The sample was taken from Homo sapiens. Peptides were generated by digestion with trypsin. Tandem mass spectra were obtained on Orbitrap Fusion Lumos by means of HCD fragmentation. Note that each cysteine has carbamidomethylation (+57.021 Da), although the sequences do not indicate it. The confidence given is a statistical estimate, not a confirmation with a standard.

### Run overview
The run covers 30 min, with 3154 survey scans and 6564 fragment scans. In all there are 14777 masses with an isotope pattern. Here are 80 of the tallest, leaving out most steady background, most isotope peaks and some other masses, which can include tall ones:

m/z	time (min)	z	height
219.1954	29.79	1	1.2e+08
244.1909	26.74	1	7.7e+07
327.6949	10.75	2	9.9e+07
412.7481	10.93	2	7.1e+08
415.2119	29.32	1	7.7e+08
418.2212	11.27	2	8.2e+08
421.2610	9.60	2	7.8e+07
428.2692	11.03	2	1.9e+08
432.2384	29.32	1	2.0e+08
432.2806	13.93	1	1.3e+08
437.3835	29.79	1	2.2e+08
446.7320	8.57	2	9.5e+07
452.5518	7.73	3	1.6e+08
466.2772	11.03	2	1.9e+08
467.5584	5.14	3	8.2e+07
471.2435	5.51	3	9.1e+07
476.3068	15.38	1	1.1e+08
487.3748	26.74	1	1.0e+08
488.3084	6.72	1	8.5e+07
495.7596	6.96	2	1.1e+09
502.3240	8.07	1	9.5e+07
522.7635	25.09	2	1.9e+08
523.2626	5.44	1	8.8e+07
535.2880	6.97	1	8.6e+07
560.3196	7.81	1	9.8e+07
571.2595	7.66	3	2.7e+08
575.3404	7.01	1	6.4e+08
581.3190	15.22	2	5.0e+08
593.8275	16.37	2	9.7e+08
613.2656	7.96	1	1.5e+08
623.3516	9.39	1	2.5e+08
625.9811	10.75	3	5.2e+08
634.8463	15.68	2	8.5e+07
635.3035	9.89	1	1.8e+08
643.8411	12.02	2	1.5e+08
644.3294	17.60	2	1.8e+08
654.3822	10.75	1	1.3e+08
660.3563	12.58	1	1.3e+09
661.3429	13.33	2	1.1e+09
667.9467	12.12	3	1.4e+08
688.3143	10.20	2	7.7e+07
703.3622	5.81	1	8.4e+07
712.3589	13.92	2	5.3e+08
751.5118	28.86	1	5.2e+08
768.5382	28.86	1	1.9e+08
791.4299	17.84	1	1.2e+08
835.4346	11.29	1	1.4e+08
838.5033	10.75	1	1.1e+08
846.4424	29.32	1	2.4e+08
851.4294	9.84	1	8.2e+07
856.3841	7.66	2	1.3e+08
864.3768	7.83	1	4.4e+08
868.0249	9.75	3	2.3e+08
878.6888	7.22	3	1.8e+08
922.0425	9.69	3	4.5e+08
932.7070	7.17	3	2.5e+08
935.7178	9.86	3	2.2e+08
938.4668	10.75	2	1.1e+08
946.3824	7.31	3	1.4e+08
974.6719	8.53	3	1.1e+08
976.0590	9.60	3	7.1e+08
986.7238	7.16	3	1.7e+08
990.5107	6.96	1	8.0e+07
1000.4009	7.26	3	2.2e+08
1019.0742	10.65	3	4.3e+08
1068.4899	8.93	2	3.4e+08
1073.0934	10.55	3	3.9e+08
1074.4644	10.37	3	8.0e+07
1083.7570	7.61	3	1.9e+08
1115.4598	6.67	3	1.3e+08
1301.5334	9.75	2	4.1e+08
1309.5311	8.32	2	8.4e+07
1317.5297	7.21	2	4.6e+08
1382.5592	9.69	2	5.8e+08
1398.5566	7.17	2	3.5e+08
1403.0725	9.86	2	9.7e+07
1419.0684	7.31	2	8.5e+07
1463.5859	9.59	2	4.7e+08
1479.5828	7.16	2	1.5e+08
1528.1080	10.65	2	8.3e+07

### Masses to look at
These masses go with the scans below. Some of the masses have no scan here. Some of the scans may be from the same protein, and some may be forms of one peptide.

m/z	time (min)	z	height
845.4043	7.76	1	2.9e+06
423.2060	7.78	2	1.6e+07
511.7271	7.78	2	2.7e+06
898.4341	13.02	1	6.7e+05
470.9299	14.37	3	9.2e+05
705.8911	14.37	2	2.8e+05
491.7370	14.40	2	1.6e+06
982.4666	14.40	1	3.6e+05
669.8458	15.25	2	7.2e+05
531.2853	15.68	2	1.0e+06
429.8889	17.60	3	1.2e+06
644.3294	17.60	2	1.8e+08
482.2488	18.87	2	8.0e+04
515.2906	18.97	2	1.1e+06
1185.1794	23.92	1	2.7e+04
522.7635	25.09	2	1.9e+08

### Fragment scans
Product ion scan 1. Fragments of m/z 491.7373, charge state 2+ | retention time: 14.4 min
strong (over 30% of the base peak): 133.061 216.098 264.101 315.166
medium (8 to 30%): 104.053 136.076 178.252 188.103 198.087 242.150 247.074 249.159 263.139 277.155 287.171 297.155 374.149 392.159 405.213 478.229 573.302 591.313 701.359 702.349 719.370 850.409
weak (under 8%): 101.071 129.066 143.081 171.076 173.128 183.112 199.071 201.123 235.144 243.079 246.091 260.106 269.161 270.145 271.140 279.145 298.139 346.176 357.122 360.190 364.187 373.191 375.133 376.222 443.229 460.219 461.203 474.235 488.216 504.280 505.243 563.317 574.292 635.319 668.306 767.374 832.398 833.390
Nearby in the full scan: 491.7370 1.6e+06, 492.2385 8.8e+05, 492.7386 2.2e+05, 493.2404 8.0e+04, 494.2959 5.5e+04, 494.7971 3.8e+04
Putative IDs:
#1 NTVYLQMN [0.99]
From: Immunoglobulin alpha-2 heavy chain (P0DOX2)
Peak labels:
133.061: y1+ +N
264.101: y2+ +M
392.159: y3+ +Q
505.243: y4+ +L
668.306: y5+ +Y
767.374: y6+ +V
216.098: b2+ +NT
315.166: b3+ +V
478.229: b4+ +Y
591.313: b5+ +L
719.370: b6+ +Q
850.409: b7+ +M
246.091: y2-H2O+
247.074: y2-NH3+
374.149: y3-H2O+
375.133: y3-NH3+
488.216: y4-NH3+
198.087: b2-H2O+
199.071: b2-NH3+
297.155: b3-H2O+
298.139: b3-NH3+
460.219: b4-H2O+
461.203: b4-NH3+
573.302: b5-H2O+
574.292: b5-NH3+
701.359: b6-H2O+
702.349: b6-NH3+
832.398: b7-H2O+
833.390: b7-NH3+
188.103: a2+
287.171: a3+
563.317: a5+
173.128: internal TV-CO
183.112: internal TV-H2O
201.123: internal TV
235.144: internal VY-CO
242.150: internal LQ
249.159: internal YL-CO
260.106: internal QM
263.139: internal VY
277.155: internal YL
346.176: internal TVY-H2O
364.187: internal TVY
373.191: internal LQM
376.222: internal VYL
405.213: internal YLQ
504.280: internal VYLQ
101.071: immonium Q
104.053: immonium M
136.076: immonium Y

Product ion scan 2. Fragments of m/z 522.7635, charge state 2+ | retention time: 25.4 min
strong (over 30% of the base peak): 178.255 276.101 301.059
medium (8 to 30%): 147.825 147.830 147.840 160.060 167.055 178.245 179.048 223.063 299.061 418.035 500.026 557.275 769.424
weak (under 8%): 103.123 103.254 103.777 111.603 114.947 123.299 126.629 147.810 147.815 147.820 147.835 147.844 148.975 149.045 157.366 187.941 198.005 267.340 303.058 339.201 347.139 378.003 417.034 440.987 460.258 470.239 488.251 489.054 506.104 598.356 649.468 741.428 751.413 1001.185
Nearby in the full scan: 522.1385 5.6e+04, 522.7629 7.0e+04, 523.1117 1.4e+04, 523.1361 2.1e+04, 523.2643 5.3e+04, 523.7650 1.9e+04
Putative IDs:
#1 GPSVFPLAPC [0.75]
From: Immunoglobulin heavy constant gamma 2 (IGHG2, P01859) (or a close relative), if the peptide is right
Peak labels:
179.048: y1+ +C
276.101: y2+ +P
347.139: y3+ +A
557.275: y5+ +PL
488.251: b5+
769.424: b8+ +PLA
470.239: b5-H2O+
751.413: b8-H2O+
460.258: a5+
741.428: a8+

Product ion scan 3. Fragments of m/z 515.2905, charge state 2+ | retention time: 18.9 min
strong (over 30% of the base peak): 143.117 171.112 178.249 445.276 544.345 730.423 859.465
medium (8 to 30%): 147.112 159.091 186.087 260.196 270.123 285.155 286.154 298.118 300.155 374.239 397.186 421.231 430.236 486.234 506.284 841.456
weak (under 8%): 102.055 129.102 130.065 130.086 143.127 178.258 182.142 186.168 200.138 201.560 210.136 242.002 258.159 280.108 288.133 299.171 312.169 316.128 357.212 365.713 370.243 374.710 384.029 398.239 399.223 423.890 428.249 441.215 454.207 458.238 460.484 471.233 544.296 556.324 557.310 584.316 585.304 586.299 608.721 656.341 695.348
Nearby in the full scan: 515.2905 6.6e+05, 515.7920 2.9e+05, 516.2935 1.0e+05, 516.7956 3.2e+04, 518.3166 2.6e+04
Putative IDs:
#1 GLEWVANIK [0.99]
From: Immunoglobulin heavy variable 3-7 (IGHV3-7, P01780)
Peak labels:
147.112: y1+ +K
260.196: y2+ +I
374.239: y3+ +N
445.276: y4+ +A
544.345: y5+ +V
730.423: y6+ +W
365.713: y6++
859.465: y7+ +E
430.236: y7++
171.112: b2+ +GL
300.155: b3+ +E
486.234: b4+ +W
585.304: b5+ +V
656.341: b6+ +A
129.102: y1-H2O+
130.086: y1-NH3+
357.212: y3-NH3+
428.249: y4-NH3+
841.456: y7-H2O+
421.231: y7-H2O++
143.117: a2+
458.238: a4+
557.310: a5+
506.284: p-H2O++
186.087: internal AN
258.159: internal WV-CO
285.155: internal VAN
286.154: internal WV
288.133: internal EW-CO
298.118: internal EW-H2O
299.171: internal ANI
316.128: internal EW
398.239: internal VANI
471.233: internal WVAN
102.055: immonium E
159.091: immonium W

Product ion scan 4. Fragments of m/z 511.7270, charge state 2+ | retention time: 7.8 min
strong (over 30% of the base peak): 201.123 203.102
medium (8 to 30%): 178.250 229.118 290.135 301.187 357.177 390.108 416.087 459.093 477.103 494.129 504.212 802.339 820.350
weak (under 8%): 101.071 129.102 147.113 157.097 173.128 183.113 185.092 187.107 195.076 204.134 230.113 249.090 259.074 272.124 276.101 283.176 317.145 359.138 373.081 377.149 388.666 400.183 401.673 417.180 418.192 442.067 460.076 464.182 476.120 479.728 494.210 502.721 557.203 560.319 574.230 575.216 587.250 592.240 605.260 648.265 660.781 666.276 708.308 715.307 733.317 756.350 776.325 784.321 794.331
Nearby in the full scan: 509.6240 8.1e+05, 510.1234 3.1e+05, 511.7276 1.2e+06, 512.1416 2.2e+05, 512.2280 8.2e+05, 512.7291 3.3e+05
Putative IDs:
#1 DIQM[Oxidation]TQSPS [0.99]
From: Immunoglobulin kappa light chain (P0DOX7) (or a close relative)
Peak labels:
203.102: y2+ +PS
290.135: y3+ +S
418.192: y4+ +Q
666.276: y6+ +M[Oxidation]T
794.331: y7+ +Q
229.118: b2+ +DI
357.177: b3+ +Q
504.212: b4+ +M[Oxidation]
605.260: b5+ +T
733.317: b6+ +Q
820.350: b7+ +S
185.092: y2-H2O+
272.124: y3-H2O+
400.183: y4-H2O+
648.265: y6-H2O+
776.325: y7-H2O+
587.250: b5-H2O+
715.307: b6-H2O+
756.350: b7-CH4SO+
802.339: b7-H2O+
201.123: a2+
479.728: p-CH4SO++
502.721: p-H2O++
230.113: internal TQ
249.090: internal M[Oxidation]T
276.101: internal QM[Oxidation]
317.145: internal TQS
359.138: internal QM[Oxidation]T-H2O
377.149: internal QM[Oxidation]T
464.182: internal M[Oxidation]TQS
101.071: immonium Q

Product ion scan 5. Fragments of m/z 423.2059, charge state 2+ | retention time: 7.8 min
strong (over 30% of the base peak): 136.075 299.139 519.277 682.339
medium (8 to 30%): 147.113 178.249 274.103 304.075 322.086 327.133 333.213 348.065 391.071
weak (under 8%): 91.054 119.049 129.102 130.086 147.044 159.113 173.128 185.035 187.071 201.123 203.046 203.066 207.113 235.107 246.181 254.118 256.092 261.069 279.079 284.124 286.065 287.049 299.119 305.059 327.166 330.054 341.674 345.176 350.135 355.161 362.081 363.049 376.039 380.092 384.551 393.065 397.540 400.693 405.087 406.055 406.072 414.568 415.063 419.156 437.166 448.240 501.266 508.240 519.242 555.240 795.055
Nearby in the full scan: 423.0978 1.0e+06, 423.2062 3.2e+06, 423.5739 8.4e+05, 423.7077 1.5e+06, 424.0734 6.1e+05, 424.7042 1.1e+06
Putative IDs:
#1 YYADSVK [0.99]
From: Immunoglobulin alpha-2 heavy chain (P0DOX2) (or a close relative)
Peak labels:
147.113: y1+ +K
246.181: y2+ +V
333.213: y3+ +S
448.240: y4+ +D
519.277: y5+ +A
682.339: y6+ +Y
341.674: y6++
327.133: b2+ +YY
129.102: y1-H2O+
130.086: y1-NH3+
501.266: y5-H2O+
299.139: a2+
187.071: internal AD
203.066: internal DS
207.113: internal YA-CO
235.107: internal YA
256.092: internal ADS-H2O
274.103: internal ADS
350.135: internal YAD
437.166: internal YADS
136.075: immonium Y

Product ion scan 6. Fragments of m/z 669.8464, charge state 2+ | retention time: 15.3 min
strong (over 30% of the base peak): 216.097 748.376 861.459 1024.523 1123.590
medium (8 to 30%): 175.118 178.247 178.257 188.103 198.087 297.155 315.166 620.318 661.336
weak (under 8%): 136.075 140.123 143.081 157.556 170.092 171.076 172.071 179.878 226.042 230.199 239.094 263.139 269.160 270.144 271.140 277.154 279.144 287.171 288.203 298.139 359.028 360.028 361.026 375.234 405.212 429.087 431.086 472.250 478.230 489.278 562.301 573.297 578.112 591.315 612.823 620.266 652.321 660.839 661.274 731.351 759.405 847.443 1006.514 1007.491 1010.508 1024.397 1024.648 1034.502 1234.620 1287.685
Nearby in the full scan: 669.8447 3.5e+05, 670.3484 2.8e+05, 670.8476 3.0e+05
Relative to scan 1, the neutral mass is about 356.22 Da heavier. The peaks in common include scan 1's b2+, b3+, b4+ and b5+. Shifted by that mass: that scan's y1+ to 489.278 (y4+ here), y2+ to 620.318 (y5+ here), y3+ to 748.376 (y6+ here), y4+ to 861.459 (y7+ here), y5+ to 1024.523 (y8+ here).
Putative IDs:
#1 NTVYLQMNSLR [0.99]
From: Immunoglobulin alpha-2 heavy chain (P0DOX2)
Peak labels:
175.118: y1+ +R
288.203: y2+ +L
375.234: y3+ +S
489.278: y4+ +N
620.318: y5+ +M
748.376: y6+ +Q
861.459: y7+ +L
1024.523: y8+ +Y
1123.590: y9+ +V
562.301: y9++
612.823: y10++ +T
216.097: b2+ +NT
315.166: b3+ +V
478.230: b4+ +Y
591.315: b5+ +L
472.250: y4-NH3+
731.351: y6-NH3+
1006.514: y8-H2O+
1007.491: y8-NH3+
198.087: b2-H2O+
297.155: b3-H2O+
298.139: b3-NH3+
573.297: b5-H2O+
188.103: a2+
287.171: a3+
660.839: p-H2O++
661.336: p-NH3++
263.139: internal VY
277.154: internal YL
405.212: internal YLQ
136.075: immonium Y

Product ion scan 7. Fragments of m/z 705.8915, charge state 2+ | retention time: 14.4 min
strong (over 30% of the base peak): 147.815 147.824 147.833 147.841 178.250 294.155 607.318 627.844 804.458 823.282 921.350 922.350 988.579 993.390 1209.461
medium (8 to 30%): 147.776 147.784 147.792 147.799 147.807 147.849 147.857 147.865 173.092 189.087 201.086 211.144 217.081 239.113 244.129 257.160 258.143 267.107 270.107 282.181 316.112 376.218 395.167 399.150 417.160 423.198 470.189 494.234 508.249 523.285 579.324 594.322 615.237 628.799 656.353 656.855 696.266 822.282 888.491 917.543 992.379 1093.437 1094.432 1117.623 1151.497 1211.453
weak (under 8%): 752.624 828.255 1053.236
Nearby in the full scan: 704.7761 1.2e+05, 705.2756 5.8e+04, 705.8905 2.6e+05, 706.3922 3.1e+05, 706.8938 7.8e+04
Putative IDs:
#1 VGHEALPLAFTQK [0.99]
From: Immunoglobulin alpha-2 heavy chain (P0DOX2) (or a close relative)
Peak labels:
376.218: y3+ +TQK
523.285: y4+ +F
594.322: y5+ +A
804.458: y7+ +PL
917.543: y8+ +L
988.579: y9+ +A
1117.623: y10+ +E
627.844: y11++ +H
656.353: y12++ +G
294.155: b3+ +VGH
423.198: b4+ +E
494.234: b5+ +A
607.318: b6+ +L
888.491: b9+ +PLA
257.160: y2-H2O+
258.143: y2-NH3+
579.324: a6+
282.181: internal ALP
395.167: internal GHEA
656.855: y12++ 13C

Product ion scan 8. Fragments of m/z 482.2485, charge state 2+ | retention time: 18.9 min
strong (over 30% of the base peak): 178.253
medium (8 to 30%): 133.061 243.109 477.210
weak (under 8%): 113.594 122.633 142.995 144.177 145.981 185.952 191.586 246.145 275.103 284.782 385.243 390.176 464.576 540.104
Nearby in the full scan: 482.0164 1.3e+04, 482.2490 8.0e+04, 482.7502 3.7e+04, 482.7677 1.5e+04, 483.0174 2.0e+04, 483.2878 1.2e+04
Putative IDs:
#1 NQFSLQLN [0.99]
From: Immunoglobulin heavy variable 6-1 (IGHV6-1, A0A0B4J1U7)
Peak labels:
133.061: y1+ +N
246.145: y2+ +L
243.109: b2+ +NQ
390.176: b3+ +F
477.210: b4+ +S

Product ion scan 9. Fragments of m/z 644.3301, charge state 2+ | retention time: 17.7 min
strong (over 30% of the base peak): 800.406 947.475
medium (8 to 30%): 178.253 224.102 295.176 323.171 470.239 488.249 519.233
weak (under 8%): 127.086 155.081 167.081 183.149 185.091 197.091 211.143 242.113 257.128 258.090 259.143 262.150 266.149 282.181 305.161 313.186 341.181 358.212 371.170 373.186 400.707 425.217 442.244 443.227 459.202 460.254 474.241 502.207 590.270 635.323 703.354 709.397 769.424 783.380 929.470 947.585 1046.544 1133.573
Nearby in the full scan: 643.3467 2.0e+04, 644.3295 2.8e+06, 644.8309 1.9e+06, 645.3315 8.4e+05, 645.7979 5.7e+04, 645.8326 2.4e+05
Putative IDs:
#1 GPSVFPLAPCSR [0.99]
From: Immunoglobulin heavy constant gamma 2 (IGHG2, P01859) (or a close relative)
Peak labels:
262.150: y2+ +SR
519.233: y4+ +PC
590.270: y5+ +A
703.354: y6+ +L
800.406: y7+ +P
400.707: y7++
947.475: y8+ +F
474.241: y8++
1046.544: y9+ +V
1133.573: y10+ +S
155.081: b2+ +GP
242.113: b3+ +S
341.181: b4+ +V
488.249: b5+ +F
769.424: b8+ +PLA
502.207: y4-NH3+
783.380: y7-NH3+
929.470: y8-H2O+
224.102: b3-H2O+
323.171: b4-H2O+
470.239: b5-H2O+
127.086: a2+
313.186: a4+
460.254: a5+
635.323: p-H2O++
167.081: internal PS-H2O
183.149: internal PL-CO
185.091: internal PS
211.143: internal PL
258.090: internal PC
282.181: internal PLA
358.212: internal FPL

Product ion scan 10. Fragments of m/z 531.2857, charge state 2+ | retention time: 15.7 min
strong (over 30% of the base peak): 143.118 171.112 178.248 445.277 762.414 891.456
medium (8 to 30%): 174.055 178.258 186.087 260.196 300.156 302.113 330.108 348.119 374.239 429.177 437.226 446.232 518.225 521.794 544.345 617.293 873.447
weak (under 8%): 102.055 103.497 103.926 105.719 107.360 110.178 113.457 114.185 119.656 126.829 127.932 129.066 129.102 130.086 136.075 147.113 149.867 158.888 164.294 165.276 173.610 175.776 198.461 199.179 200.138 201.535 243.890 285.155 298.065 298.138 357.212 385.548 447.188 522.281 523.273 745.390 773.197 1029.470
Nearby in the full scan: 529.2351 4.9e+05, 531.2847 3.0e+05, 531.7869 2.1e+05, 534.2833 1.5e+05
Relative to scan 3, the neutral mass is about 31.99 Da heavier. Recurring here: scan 3's b2+, b3+, y1+, y2+, y3+, y4+ and y5+. Moved by the same mass, divided by the ion's charge: scan 3's b4+ to 518.225, b5+ to 617.293, y6+ to 762.414, y7+ to 891.456, y7++ to 446.232.
Putative IDs:
#1 GLEW[Dioxidation]VANIK [0.90]
From: Immunoglobulin heavy variable 3-7 (IGHV3-7, P01780)
Peak labels:
147.113: y1+ +K
260.196: y2+ +I
374.239: y3+ +N
445.277: y4+ +A
544.345: y5+ +V
762.414: y6+ +W[Dioxidation]
891.456: y7+ +E
446.232: y7++
171.112: b2+ +GL
300.156: b3+ +E
518.225: b4+ +W[Dioxidation]
617.293: b5+ +V
129.102: y1-H2O+
130.086: y1-NH3+
357.212: y3-NH3+
745.390: y6-NH3+
873.447: y7-H2O+
437.226: y7-H2O++
143.118: a2+
522.281: p-H2O++
186.087: internal AN
285.155: internal VAN
330.108: internal EW[Dioxidation]-H2O
348.119: internal EW[Dioxidation]
429.177: internal EW[Dioxidation]V-H2O
447.188: internal EW[Dioxidation]V
102.055: immonium E

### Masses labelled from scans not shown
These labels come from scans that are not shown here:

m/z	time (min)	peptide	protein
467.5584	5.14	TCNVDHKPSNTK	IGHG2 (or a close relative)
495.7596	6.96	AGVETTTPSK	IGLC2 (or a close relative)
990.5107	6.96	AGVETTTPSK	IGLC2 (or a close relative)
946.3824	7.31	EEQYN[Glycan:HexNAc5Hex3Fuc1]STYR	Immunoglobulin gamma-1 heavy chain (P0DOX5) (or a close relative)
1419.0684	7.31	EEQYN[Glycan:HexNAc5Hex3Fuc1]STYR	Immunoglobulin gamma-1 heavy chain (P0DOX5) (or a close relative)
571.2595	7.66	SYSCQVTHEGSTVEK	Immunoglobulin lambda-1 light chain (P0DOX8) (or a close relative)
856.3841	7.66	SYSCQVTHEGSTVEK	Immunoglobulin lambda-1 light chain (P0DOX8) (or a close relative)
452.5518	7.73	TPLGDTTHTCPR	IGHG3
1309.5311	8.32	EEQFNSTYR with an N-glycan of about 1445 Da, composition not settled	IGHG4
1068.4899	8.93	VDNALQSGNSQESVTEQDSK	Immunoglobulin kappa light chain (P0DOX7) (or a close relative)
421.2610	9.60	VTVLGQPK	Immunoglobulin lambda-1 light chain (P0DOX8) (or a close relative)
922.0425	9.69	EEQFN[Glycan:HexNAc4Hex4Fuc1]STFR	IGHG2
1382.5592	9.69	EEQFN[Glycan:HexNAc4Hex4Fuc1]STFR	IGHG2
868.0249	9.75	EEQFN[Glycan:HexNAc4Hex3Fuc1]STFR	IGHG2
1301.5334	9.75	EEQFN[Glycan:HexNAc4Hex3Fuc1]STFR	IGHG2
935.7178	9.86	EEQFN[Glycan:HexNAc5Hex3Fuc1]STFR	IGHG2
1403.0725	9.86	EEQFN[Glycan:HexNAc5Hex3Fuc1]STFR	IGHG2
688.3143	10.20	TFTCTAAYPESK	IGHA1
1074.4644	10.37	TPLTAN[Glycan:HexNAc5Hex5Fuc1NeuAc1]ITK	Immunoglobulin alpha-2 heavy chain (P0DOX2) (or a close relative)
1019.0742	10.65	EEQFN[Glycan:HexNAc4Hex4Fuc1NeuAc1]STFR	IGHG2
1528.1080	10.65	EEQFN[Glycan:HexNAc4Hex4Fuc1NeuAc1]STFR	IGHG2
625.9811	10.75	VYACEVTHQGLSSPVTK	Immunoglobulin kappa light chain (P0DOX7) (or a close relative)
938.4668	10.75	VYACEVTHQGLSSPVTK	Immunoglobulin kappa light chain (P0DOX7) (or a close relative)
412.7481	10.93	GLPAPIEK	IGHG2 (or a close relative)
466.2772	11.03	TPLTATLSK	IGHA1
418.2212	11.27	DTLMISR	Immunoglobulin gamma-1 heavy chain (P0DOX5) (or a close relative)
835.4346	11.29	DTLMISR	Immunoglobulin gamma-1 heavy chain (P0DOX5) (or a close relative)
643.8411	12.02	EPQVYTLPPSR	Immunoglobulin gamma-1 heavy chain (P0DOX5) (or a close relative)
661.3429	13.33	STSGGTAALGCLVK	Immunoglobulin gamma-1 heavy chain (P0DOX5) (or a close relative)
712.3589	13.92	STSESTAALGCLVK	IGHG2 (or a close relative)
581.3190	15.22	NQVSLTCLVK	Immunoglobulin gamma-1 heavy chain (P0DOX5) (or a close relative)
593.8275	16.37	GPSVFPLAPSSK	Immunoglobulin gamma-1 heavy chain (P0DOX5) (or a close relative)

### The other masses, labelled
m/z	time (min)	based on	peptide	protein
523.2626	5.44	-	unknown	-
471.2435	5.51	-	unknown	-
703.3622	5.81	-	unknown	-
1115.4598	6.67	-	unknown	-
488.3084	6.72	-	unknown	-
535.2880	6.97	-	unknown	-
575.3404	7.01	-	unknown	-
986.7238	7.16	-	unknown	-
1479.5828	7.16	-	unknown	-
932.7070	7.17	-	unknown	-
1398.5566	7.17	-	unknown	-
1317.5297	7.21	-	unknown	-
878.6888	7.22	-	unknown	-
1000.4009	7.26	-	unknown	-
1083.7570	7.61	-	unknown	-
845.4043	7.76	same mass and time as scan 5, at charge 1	YYADSVK	Immunoglobulin alpha-2 heavy chain (P0DOX2) (or a close relative)
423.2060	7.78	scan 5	YYADSVK	Immunoglobulin alpha-2 heavy chain (P0DOX2) (or a close relative)
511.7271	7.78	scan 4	DIQM[Oxidation]TQSPS	Immunoglobulin kappa light chain (P0DOX7) (or a close relative)
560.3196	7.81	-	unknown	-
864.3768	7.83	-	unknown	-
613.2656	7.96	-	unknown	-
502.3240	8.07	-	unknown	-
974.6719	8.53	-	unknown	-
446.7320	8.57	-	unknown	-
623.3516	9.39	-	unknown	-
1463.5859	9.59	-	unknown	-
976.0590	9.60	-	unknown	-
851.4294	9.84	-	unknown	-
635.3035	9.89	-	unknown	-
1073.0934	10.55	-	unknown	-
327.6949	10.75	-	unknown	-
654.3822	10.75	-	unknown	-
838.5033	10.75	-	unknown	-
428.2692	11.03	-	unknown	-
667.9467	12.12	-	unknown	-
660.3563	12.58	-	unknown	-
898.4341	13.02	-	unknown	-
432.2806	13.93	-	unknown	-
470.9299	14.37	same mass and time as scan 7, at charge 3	VGHEALPLAFTQK	Immunoglobulin alpha-2 heavy chain (P0DOX2) (or a close relative)
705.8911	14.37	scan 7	VGHEALPLAFTQK	Immunoglobulin alpha-2 heavy chain (P0DOX2) (or a close relative)
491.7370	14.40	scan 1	NTVYLQMN	Immunoglobulin alpha-2 heavy chain (P0DOX2)
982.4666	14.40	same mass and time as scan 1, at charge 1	NTVYLQMN	Immunoglobulin alpha-2 heavy chain (P0DOX2)
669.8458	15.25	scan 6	NTVYLQMNSLR	Immunoglobulin alpha-2 heavy chain (P0DOX2)
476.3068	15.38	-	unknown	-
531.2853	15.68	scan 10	GLEW[Dioxidation]VANIK	IGHV3-7
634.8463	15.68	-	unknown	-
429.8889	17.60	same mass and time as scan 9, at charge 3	GPSVFPLAPCSR	IGHG2 (or a close relative)
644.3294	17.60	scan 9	GPSVFPLAPCSR	IGHG2 (or a close relative)
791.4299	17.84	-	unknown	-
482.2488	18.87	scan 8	NQFSLQLN	IGHV6-1
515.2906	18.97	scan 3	GLEWVANIK	IGHV3-7
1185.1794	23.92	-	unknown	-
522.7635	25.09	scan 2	GPSVFPLAPC (uncertain)	IGHG2 (or a close relative), if the peptide is right
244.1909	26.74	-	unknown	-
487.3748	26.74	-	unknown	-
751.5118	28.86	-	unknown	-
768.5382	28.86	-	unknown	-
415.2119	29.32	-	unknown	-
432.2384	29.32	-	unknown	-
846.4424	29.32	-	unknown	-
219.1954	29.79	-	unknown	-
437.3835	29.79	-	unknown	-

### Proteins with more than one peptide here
- Scans 1, 5, 6 and 7: 4 peptides of Immunoglobulin alpha-2 heavy chain (P0DOX2). These scans cover residues 58-64, 76-86 and 417-429 of its 455 residues. 2 of the peptides could also come from a close relative.